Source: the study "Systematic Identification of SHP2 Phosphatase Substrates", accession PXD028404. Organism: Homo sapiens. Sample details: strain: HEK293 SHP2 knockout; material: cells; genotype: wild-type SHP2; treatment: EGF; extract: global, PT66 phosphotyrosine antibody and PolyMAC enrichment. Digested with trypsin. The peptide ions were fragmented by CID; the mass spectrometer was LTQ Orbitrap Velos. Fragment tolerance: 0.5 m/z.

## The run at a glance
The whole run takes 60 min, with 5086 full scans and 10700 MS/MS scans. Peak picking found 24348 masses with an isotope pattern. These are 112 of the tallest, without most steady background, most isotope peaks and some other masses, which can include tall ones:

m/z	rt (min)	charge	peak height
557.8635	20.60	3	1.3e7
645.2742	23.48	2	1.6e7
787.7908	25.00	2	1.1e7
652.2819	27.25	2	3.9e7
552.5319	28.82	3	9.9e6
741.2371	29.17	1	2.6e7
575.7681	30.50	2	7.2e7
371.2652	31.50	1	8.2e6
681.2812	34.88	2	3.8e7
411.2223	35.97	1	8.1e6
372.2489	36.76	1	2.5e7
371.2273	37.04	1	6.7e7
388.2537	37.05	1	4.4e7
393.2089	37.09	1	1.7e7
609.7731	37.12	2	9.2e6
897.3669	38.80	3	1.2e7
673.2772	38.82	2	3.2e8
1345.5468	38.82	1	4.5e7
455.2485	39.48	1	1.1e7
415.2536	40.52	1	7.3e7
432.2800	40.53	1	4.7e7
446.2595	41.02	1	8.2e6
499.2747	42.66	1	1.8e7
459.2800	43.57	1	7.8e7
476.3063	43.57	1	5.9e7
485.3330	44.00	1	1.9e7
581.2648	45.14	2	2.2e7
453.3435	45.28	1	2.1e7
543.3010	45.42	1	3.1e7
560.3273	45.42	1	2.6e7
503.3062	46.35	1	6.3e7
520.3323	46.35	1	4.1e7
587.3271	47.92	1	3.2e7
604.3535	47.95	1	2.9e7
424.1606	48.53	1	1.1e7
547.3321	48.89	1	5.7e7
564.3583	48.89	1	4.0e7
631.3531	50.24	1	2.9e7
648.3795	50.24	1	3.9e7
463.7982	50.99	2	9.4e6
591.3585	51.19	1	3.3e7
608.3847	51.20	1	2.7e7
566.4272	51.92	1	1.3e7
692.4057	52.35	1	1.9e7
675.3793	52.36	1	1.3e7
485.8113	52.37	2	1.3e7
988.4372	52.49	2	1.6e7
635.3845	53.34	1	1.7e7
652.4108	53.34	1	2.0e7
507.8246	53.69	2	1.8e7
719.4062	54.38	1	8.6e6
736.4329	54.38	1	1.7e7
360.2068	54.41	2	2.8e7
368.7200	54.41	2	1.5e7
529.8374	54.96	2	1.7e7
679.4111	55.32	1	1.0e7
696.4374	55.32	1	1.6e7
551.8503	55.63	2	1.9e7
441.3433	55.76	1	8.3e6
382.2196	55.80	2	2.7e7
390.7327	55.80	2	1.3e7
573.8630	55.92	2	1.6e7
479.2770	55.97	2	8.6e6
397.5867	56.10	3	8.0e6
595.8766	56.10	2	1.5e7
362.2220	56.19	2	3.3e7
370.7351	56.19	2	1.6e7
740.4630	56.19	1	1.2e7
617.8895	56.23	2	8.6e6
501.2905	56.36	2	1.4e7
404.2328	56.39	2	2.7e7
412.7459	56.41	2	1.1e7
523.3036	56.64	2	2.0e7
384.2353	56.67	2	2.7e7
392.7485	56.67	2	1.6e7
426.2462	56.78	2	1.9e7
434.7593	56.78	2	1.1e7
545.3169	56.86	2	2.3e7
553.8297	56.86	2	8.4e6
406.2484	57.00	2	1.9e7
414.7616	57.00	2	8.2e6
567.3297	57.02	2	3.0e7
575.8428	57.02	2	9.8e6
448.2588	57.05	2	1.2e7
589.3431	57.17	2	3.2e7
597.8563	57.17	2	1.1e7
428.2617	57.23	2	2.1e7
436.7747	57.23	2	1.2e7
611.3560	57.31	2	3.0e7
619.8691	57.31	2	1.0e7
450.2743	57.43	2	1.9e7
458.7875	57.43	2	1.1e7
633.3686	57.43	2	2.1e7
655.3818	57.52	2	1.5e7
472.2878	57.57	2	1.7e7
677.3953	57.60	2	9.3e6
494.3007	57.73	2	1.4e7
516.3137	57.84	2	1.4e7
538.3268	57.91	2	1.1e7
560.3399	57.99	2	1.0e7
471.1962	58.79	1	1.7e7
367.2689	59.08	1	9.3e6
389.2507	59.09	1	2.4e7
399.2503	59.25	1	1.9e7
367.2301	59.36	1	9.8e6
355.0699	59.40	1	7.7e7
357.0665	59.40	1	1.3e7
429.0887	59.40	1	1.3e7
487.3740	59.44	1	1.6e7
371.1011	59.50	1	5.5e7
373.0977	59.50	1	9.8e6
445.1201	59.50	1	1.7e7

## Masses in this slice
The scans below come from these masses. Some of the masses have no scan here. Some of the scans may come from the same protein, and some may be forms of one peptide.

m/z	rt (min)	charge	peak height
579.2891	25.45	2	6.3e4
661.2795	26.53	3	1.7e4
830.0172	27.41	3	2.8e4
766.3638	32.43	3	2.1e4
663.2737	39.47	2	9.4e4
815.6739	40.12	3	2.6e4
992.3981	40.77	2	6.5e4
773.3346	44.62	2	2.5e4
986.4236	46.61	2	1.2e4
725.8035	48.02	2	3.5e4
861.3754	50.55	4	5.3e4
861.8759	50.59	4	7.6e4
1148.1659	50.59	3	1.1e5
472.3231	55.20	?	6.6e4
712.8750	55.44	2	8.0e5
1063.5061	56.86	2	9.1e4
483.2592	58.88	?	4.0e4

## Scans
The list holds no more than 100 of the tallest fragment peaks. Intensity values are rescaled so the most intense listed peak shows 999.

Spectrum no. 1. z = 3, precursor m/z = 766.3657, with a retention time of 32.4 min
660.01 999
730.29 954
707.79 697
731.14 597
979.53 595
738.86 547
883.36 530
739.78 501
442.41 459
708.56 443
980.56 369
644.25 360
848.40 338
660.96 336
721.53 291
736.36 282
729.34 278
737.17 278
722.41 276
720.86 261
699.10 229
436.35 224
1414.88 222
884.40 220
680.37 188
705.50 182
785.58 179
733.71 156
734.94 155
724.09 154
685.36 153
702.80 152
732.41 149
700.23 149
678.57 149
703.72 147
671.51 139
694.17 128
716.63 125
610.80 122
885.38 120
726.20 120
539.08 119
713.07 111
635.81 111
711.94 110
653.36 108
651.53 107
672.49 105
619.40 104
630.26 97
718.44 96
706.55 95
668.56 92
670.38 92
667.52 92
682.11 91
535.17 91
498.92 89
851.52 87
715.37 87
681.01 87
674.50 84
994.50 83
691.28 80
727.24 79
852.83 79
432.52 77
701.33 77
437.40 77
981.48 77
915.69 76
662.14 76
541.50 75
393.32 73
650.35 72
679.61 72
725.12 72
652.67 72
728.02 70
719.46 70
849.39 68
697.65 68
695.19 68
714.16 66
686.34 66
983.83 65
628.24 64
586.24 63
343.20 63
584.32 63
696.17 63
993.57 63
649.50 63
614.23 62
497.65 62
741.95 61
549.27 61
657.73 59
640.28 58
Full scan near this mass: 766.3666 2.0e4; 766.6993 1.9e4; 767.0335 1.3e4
Matched peaks: [(393.32, "y7-H3PO4²⁺"), (442.41, "y7²⁺"), (539.08, "b9²⁺"), (619.40, "y5"), (644.25, "b11²⁺"), (660.01, "y11²⁺"), (699.10, "b12-H2O²⁺"), (707.79, "b12²⁺"), (724.09, "y12²⁺"), (733.71, "parent-H3PO4³⁺"), (785.58, "y7-H3PO4"), (851.52, "b7"), (883.36, "y7"), (884.40, "y7 iso1"), (915.69, "y16-H3PO4²⁺"), (979.53, "b8"), (980.56, "b8 iso1"), (993.57, "y8-H2O"), (994.50, "y8-NH3"), (1414.88, "b12")]
Leading candidate: LQQQHSEQPPLQPS[+79.9663]PVM[+15.9949]TR - medium; else LQQQHSEQPPLQPSPVM[+15.9949]T[+79.9663]R - very low

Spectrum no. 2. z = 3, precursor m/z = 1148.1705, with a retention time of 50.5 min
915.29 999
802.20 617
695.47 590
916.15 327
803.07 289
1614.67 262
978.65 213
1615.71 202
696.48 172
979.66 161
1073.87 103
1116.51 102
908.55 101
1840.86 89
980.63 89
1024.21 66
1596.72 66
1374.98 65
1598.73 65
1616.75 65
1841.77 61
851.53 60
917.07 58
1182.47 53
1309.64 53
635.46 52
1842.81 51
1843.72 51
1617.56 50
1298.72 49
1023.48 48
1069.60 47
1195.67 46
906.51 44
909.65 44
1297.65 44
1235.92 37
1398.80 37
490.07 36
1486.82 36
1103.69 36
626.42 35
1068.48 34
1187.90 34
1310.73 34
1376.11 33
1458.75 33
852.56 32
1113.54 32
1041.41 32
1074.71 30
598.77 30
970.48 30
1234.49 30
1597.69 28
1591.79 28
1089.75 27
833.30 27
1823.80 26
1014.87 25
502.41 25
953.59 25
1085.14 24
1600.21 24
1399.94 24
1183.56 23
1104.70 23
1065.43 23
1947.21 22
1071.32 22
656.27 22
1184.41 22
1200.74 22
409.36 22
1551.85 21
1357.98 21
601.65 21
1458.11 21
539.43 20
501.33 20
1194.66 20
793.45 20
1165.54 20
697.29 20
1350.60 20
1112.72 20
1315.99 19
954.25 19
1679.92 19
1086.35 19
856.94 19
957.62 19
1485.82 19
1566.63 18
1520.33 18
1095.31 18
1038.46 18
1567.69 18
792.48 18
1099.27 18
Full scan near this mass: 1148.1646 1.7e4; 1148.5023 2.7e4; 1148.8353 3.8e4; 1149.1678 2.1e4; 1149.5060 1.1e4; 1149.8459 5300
Matched peaks: [(501.33, "y5"), (626.42, "b6"), (695.47, "y7"), (696.48, "y7 iso1"), (802.20, "y16²⁺"), (915.29, "y18²⁺"), (978.65, "y10"), (1041.41, "a9"), (1069.60, "b9"), (1073.87, "y21²⁺"), (1165.54, "b10-NH3"), (1182.47, "b10"), (1183.56, "b10 iso1"), (1194.66, "y12"), (1297.65, "b11"), (1309.64, "y13"), (1310.73, "y13 iso1"), (1596.72, "b14-H2O"), (1614.67, "b14"), (1823.80, "b16-NH3"), (1840.86, "b16"), (1841.77, "b16 iso1")]
Leading candidate: DPDSNPY[+79.9663]SLLDTSEPEPPVDSEPGEPPPASAR - fairly high

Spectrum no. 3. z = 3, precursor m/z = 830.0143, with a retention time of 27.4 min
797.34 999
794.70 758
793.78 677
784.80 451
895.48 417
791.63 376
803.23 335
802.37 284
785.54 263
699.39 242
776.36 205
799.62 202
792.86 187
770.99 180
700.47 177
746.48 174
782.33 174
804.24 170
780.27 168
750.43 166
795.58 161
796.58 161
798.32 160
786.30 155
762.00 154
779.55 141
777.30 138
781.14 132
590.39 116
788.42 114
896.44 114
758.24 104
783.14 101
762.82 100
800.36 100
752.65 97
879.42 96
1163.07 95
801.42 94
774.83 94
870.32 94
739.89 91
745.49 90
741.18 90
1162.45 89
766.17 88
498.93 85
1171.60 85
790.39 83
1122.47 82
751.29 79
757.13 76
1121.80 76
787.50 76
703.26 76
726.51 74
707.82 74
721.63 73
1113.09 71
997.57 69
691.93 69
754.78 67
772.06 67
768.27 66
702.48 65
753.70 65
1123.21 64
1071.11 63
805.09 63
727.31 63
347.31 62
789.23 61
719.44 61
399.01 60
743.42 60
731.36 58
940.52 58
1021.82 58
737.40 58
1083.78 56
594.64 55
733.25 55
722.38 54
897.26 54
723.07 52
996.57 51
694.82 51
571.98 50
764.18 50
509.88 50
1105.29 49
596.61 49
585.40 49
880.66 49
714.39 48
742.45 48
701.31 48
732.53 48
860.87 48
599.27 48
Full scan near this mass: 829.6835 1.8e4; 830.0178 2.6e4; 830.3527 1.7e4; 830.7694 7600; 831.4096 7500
Matched peaks: [(347.31, "y3"), (498.93, "b9²⁺"), (585.40, "b5"), (590.39, "y5"), (699.39, "b6"), (703.26, "y11²⁺"), (895.48, "b8 or y15²⁺"), (996.57, "b9"), (1171.60, "b20²⁺")]
Leading candidate: RPTETNPVTSNS[+79.9663]DEEC[+58.0055]NETVK - fairly high

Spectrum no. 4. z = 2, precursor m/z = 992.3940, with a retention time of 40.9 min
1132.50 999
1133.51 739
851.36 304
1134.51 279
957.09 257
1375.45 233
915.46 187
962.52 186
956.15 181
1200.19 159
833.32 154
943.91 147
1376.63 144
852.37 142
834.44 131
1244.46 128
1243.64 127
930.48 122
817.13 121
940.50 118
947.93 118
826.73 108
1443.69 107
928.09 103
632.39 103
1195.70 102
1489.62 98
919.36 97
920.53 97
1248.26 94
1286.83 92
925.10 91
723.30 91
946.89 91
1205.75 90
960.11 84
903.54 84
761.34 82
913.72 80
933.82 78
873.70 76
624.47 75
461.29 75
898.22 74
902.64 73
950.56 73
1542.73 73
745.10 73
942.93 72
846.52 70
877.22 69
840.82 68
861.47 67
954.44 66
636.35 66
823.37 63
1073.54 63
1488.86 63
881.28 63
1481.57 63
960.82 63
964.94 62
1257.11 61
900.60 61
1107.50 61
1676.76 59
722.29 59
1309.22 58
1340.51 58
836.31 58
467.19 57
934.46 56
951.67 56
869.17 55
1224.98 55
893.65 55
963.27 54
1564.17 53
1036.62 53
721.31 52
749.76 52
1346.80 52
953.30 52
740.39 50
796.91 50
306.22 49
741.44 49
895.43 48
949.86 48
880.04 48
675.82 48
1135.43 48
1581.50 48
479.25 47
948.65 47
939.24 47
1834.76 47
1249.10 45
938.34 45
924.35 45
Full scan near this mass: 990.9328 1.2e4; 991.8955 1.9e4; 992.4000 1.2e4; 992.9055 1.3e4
Matched peaks: [(467.19, "a4"), (632.39, "y5"), (723.30, "b6"), (823.37, "a7"), (833.32, "b7-H2O"), (851.36, "b7"), (852.37, "b7 iso1"), (930.48, "b8-H2O"), (1133.51, "y8"), (1134.51, "y8 iso1"), (1244.46, "y9-NH3"), (1481.57, "b11"), (1489.62, "y11")]
Leading candidate: TDDYLDQPC[+58.0055]Y[+79.9663]ETINR - fairly high

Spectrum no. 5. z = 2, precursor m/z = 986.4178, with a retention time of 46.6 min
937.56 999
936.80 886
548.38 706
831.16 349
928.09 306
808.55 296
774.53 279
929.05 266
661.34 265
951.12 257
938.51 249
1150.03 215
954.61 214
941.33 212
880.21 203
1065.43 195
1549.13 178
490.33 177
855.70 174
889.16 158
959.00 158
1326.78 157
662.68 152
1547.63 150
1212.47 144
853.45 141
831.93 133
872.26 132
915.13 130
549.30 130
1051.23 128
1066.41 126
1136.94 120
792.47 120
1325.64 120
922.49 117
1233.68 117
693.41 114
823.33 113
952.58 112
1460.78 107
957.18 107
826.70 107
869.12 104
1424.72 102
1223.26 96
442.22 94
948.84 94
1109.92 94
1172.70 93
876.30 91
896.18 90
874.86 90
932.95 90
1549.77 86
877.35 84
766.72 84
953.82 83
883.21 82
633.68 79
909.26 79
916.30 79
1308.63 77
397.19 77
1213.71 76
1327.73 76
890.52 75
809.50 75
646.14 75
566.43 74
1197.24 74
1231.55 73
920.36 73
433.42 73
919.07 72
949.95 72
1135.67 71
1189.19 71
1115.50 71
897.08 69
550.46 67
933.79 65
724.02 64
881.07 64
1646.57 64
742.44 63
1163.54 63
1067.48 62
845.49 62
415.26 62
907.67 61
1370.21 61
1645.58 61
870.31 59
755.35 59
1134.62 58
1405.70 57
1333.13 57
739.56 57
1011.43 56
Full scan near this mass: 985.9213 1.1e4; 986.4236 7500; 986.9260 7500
Matched peaks: [(415.26, "y4-H2O"), (433.42, "y4"), (548.38, "y5 or b5"), (661.34, "b6"), (774.53, "b7"), (831.16, "b8"), (1424.72, "y13 or b13")]
Leading candidate: DEESSLLGDC[+58.0055]VFADSNGR - fairly high

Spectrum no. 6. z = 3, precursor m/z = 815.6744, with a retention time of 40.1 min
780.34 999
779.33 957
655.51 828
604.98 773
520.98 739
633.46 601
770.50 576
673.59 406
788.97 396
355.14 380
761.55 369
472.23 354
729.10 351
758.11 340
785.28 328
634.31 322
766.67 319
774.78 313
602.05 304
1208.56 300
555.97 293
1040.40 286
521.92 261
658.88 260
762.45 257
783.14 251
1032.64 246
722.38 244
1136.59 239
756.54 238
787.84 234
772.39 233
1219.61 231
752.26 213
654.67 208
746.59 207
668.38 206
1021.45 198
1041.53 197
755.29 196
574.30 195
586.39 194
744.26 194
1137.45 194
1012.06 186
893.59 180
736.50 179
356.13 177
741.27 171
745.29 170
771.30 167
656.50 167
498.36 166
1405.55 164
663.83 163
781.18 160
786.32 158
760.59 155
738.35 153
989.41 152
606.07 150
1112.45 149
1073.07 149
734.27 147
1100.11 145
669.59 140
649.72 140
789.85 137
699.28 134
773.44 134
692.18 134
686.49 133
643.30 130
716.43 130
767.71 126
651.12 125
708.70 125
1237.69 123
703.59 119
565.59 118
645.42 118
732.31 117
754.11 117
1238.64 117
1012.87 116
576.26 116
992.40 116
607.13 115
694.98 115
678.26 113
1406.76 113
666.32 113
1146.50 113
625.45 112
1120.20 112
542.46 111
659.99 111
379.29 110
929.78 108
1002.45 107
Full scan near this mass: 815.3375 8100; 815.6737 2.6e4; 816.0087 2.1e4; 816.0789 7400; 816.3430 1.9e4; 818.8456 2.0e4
Matched peaks: [(520.98, "y9²⁺"), (574.30, "y5"), (604.98, "y11²⁺"), (643.30, "y6-H3PO4"), (655.51, "y12²⁺"), (703.59, "b14²⁺"), (729.10, "y13²⁺"), (741.27, "y6"), (783.14, "parent-H3PO4³⁺"), (893.59, "y16²⁺"), (989.41, "b10"), (1040.40, "y9"), (1041.53, "y9 iso1"), (1208.56, "y11"), (1405.55, "b14")]
Leading candidate: ETSSPGTDDVFTPAPSDS[+79.9663]PSSQR - medium; else ETSSPGTDDVFTPAPS[+79.9663]DSPSSQR - very low

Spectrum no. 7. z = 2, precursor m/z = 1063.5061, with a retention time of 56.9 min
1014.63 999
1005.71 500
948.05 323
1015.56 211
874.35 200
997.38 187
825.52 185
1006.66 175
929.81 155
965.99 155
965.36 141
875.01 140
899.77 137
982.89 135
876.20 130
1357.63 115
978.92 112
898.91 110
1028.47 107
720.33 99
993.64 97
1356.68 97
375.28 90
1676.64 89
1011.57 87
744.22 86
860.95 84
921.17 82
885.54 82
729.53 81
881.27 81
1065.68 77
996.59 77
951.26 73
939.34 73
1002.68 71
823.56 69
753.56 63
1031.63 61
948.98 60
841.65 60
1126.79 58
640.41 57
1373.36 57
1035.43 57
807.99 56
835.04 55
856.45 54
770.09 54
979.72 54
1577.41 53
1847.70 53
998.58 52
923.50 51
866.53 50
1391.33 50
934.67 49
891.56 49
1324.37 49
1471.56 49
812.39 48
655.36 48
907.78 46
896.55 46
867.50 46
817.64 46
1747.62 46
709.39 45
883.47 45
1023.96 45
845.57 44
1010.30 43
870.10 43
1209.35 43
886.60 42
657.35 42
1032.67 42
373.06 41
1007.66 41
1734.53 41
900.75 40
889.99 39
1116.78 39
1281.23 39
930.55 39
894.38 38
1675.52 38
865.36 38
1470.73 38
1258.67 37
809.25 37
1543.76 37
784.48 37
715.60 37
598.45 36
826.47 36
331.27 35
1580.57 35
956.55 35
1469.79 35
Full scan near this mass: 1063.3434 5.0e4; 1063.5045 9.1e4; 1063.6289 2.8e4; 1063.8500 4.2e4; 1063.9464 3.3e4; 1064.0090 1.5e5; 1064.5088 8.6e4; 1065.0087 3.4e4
Matched peaks: [(598.45, "y5-H2O"), (640.41, "b6-NH3"), (657.35, "b6"), (729.53, "y6"), (753.56, "b7-NH3"), (881.27, "y15-H3PO4²⁺"), (885.54, "b8"), (886.60, "b8 iso1"), (921.17, "y15-H2O²⁺"), (929.81, "y16-H3PO4²⁺ or y15²⁺"), (978.92, "y16²⁺"), (993.64, "y8-H2O"), (996.59, "b9-H2O"), (997.38, "b9-NH3"), (998.58, "b9-NH3 iso1"), (1011.57, "y8"), (1258.67, "y11-H3PO4"), (1356.68, "y11"), (1469.79, "y12"), (1470.73, "y12 iso1")]
Leading candidate: LGPQNFIDETS[+79.9663]DIENLLK - fairly high

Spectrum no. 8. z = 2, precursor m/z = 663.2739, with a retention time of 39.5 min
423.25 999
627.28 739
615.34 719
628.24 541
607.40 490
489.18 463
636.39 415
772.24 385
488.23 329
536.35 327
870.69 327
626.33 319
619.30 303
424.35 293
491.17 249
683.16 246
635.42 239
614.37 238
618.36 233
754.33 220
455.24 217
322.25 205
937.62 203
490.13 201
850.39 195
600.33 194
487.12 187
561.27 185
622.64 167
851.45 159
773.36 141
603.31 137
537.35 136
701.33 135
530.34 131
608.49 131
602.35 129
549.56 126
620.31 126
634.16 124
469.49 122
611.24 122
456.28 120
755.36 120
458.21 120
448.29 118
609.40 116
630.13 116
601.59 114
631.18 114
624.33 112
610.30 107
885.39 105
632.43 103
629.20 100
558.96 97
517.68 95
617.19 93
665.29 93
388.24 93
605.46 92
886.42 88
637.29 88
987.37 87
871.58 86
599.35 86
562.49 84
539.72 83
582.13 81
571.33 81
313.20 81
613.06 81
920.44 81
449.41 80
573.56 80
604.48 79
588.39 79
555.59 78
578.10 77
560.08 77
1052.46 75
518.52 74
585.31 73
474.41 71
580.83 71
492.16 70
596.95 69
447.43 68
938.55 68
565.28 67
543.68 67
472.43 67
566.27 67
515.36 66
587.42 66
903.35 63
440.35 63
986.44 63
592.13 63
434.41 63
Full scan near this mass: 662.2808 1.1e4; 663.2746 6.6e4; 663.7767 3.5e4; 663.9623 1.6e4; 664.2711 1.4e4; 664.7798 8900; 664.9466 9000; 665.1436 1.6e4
Matched peaks: [(322.25, "y2"), (423.25, "y3"), (424.35, "y3 iso1"), (458.21, "b5-H2O"), (469.49, "y7²⁺"), (536.35, "y4"), (537.35, "y4 iso1"), (607.40, "y5"), (608.49, "y5 iso1"), (772.24, "b7-H2O"), (773.36, "b7-H2O iso1"), (850.39, "y6"), (903.35, "b8"), (920.44, "y7-NH3"), (986.44, "b9-H2O"), (1052.46, "y8")]
Leading candidate: EGSDSY[+79.9663]AITFR - high

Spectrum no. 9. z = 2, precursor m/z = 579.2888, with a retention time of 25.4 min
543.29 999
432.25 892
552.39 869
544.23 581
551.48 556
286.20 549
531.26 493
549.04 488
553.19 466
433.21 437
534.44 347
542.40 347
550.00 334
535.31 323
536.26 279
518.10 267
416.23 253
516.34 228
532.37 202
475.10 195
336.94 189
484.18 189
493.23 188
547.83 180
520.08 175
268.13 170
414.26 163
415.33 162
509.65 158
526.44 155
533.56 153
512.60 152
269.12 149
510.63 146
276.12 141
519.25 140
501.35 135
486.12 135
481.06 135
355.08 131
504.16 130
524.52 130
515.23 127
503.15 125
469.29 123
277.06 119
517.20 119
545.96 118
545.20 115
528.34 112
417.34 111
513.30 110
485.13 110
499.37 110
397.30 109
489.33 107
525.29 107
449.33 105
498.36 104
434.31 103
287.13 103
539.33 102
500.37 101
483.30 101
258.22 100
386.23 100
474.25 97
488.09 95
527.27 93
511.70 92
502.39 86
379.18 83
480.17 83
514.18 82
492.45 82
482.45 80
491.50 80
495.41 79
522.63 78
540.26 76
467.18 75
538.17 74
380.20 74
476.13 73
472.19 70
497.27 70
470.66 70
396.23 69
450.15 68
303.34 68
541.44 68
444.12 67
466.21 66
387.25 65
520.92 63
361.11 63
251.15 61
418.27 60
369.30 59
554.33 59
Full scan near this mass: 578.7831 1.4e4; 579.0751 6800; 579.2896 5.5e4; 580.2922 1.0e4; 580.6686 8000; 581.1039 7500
Matched peaks: no ion series assigned
Leading candidate: no reliable match

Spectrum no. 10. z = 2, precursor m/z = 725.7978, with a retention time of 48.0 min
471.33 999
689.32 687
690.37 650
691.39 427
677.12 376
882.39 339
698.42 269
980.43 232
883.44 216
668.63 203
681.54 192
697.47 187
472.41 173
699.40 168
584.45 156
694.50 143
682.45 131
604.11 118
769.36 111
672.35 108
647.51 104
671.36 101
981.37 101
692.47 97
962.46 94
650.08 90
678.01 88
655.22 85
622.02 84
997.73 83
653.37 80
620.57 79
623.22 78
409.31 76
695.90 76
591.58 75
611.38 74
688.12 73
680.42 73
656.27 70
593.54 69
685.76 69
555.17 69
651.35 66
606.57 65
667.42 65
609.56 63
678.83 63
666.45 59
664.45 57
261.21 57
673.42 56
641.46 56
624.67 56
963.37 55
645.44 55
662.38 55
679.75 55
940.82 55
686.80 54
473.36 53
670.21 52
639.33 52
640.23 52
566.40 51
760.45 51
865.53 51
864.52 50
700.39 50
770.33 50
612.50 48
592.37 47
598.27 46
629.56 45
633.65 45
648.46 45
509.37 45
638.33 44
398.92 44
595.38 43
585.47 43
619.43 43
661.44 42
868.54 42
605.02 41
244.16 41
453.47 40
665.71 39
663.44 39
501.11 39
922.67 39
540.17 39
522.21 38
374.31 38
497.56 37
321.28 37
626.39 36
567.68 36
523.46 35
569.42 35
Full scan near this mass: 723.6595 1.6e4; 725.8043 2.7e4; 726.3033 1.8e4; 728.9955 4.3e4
Matched peaks: [(261.21, "y2"), (374.31, "y3"), (471.33, "y4"), (472.41, "y4 iso1"), (584.45, "y5"), (585.47, "y5 iso1"), (677.12, "parent-H3PO4²⁺"), (697.47, "y6"), (769.36, "b7-H3PO4"), (770.33, "b7-H3PO4 iso1"), (882.39, "b8-H3PO4"), (883.44, "b8-H3PO4 iso1"), (962.46, "b8-H2O"), (980.43, "b8"), (981.37, "b8 iso1"), (997.73, "y8")]
Leading candidate: GNS[+79.9663]DGY[+79.9663]IIPINK - fairly high

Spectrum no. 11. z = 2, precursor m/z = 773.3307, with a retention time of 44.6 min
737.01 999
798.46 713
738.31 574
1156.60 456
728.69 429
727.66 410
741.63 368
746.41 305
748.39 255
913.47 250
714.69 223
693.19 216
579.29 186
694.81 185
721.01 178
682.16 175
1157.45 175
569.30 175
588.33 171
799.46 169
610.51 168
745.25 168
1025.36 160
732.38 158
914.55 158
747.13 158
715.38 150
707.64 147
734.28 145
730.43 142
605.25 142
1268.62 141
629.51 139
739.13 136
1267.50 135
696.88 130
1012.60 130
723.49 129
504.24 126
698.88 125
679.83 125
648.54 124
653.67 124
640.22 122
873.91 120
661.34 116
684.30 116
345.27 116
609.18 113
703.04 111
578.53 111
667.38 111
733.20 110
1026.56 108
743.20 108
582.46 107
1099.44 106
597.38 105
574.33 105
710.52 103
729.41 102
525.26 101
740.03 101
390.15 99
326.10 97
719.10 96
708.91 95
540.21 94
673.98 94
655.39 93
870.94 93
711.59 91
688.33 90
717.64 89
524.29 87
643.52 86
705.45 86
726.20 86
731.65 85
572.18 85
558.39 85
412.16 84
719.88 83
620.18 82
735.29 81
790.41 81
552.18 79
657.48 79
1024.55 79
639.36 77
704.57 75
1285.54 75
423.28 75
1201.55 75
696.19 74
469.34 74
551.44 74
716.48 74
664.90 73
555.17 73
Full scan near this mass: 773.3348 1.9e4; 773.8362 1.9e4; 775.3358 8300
Matched peaks: [(345.27, "y3"), (390.15, "b3"), (504.24, "b5"), (588.33, "y4"), (643.52, "y11²⁺"), (748.39, "b7"), (798.46, "y6"), (799.46, "y6 iso1"), (913.47, "y7"), (914.55, "y7 iso1"), (1024.55, "y8-H2O"), (1099.44, "y9"), (1156.60, "y10"), (1157.45, "y10 iso1"), (1201.55, "b10"), (1268.62, "y11-NH3"), (1285.54, "y11")]
Leading candidate: M[+15.9949]LEGGEDPLY[+79.9663]VAR - high

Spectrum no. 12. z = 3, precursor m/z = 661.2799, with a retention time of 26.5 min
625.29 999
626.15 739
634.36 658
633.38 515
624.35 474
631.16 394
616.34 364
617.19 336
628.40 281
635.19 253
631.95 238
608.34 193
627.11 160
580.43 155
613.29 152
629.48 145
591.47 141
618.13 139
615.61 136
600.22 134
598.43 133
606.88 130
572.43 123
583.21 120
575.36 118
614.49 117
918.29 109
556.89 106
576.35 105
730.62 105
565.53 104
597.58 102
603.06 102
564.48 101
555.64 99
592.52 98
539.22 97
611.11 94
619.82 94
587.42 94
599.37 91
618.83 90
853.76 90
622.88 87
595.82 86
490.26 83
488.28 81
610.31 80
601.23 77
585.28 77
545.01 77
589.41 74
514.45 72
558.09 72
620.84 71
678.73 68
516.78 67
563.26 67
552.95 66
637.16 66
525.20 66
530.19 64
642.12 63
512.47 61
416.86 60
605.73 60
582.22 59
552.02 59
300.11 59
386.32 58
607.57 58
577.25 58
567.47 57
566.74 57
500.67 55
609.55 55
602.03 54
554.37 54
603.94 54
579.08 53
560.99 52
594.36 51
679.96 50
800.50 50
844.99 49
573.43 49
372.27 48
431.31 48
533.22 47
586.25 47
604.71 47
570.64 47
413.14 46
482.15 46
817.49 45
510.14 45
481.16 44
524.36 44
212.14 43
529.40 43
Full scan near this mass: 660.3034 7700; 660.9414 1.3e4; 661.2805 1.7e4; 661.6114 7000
Matched peaks: [(386.32, "b3"), (539.22, "y8²⁺"), (583.21, "b5-H2O or y9²⁺"), (631.16, "b10²⁺"), (817.49, "b7")]
Leading candidate: RQTQSESSNY[+79.9663]DSELEK as its M+1 isotope - low

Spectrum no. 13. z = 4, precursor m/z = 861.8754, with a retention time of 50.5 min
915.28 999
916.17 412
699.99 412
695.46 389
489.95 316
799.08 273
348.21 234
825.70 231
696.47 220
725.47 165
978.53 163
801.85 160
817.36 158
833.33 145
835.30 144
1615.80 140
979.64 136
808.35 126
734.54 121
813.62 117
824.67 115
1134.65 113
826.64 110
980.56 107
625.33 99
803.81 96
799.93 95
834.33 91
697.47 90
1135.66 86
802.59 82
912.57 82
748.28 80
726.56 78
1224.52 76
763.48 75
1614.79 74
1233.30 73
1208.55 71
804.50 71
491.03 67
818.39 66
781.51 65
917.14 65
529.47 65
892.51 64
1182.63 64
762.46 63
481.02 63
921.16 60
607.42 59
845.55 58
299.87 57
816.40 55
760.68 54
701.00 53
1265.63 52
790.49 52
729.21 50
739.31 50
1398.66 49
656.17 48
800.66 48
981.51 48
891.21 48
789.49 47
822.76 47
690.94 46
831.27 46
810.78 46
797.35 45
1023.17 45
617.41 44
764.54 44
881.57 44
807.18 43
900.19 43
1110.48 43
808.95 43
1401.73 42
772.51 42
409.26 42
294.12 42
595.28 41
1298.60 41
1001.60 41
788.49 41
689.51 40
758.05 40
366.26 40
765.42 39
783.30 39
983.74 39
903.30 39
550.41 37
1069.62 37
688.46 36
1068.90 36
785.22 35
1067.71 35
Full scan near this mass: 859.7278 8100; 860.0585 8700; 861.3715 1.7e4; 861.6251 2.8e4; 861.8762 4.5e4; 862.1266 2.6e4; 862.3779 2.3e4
Matched peaks: [(348.21, "y7²⁺"), (489.95, "y10²⁺"), (695.46, "y7"), (696.47, "y7 iso1"), (699.99, "b12²⁺"), (801.85, "y16²⁺"), (824.67, "y8"), (881.57, "y9"), (915.28, "y18²⁺"), (978.53, "y10"), (1023.17, "y20²⁺"), (1069.62, "b9"), (1182.63, "b10"), (1398.66, "b12"), (1614.79, "b14"), (1615.80, "y30²⁺")]
Leading candidate: DPDSNPY[+79.9663]SLLDTSEPEPPVDSEPGEPPPASAR as its M+2 isotope - low; else DPDSN[+0.9840]PY[+79.9663]SLLDTSEPEPPVDSEPGEPPPASAR as its M+1 isotope - very low

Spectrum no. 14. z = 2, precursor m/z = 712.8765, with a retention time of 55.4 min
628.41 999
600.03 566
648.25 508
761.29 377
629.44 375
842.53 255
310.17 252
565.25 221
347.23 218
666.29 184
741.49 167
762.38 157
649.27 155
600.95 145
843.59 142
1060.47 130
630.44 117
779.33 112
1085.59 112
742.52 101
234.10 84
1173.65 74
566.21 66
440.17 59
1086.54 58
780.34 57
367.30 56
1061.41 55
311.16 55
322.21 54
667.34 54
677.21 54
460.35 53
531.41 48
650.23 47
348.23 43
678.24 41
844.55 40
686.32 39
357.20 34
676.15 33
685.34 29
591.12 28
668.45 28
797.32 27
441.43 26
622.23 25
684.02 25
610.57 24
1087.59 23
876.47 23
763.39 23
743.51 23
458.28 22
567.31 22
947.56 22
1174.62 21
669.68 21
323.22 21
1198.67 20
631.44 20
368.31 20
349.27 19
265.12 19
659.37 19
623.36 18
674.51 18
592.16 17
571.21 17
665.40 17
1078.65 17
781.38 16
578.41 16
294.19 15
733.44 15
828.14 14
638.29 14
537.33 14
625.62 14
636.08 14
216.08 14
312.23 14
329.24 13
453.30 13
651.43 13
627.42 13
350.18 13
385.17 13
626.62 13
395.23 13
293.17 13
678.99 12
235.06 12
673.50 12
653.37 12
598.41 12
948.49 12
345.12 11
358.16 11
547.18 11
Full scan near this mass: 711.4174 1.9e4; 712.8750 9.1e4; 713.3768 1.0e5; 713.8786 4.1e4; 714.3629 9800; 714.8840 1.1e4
Matched peaks: [(234.10, "y2"), (322.21, "b3-H2O"), (347.23, "y3"), (460.35, "y4"), (531.41, "y5"), (565.25, "b4-H2O"), (600.03, "y10²⁺"), (628.41, "y6"), (629.44, "y6 iso1"), (648.25, "y11²⁺"), (666.29, "b5-H2O"), (667.34, "b5-H2O iso1"), (741.49, "y7"), (742.52, "y7 iso1"), (779.33, "b6-H2O"), (780.34, "b6-H2O iso1"), (797.32, "b6"), (842.53, "y8"), (843.59, "y8 iso1"), (876.47, "b7-H2O"), (947.56, "b8-H2O"), (948.49, "b8-H2O iso1"), (1060.47, "b9-H2O"), (1061.41, "b9-H2O iso1"), (1085.59, "y9"), (1086.54, "y9 iso1"), (1173.65, "b10-H2O"), (1174.62, "b10-H2O iso1")]
Leading candidate: EPIY[+79.9663]TLPAIISK - high

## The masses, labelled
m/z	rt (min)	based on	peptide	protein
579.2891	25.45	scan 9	unknown	-
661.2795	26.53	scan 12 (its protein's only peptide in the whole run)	RQTQSESSNY[+79.9663]DSELEK as its M+1 isotope (only a guess)	ATRX, if the peptide is right (rests on one peptide)
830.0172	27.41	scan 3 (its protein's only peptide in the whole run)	RPTETNPVTSNS[+79.9663]DEEC[+58.0055]NETVK	ATRX (rests on one peptide)
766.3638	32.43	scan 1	LQQQHSEQPPLQPS[+79.9663]PVM[+15.9949]TR (site uncertain)	TOR1AIP1
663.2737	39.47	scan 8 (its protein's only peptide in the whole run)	EGSDSY[+79.9663]AITFR	PLCG2 (rests on one peptide)
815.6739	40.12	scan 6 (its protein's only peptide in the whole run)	ETSSPGTDDVFTPAPSDS[+79.9663]PSSQR (site uncertain)	SLC9A1 (rests on one peptide)
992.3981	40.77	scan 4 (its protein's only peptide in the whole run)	TDDYLDQPC[+58.0055]Y[+79.9663]ETINR	GDI2 (rests on one peptide)
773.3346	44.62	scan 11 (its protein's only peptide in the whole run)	M[+15.9949]LEGGEDPLY[+79.9663]VAR	WRNIP1 (rests on one peptide)
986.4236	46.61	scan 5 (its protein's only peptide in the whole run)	DEESSLLGDC[+58.0055]VFADSNGR	PLA2R1 (rests on one peptide)
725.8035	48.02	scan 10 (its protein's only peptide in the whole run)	GNS[+79.9663]DGY[+79.9663]IIPINK	ADGRL2 (rests on one peptide)
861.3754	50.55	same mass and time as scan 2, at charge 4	DPDSNPY[+79.9663]SLLDTSEPEPPVDSEPGEPPPASAR	FXR2
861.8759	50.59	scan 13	DPDSNPY[+79.9663]SLLDTSEPEPPVDSEPGEPPPASAR as its M+2 isotope (uncertain)	FXR2
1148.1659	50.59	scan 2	DPDSNPY[+79.9663]SLLDTSEPEPPVDSEPGEPPPASAR	FXR2
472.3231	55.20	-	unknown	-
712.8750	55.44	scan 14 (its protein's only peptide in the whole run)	EPIY[+79.9663]TLPAIISK	ARHGAP42 (rests on one peptide)
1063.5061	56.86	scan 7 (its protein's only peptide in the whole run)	LGPQNFIDETS[+79.9663]DIENLLK	BMS1 (rests on one peptide)
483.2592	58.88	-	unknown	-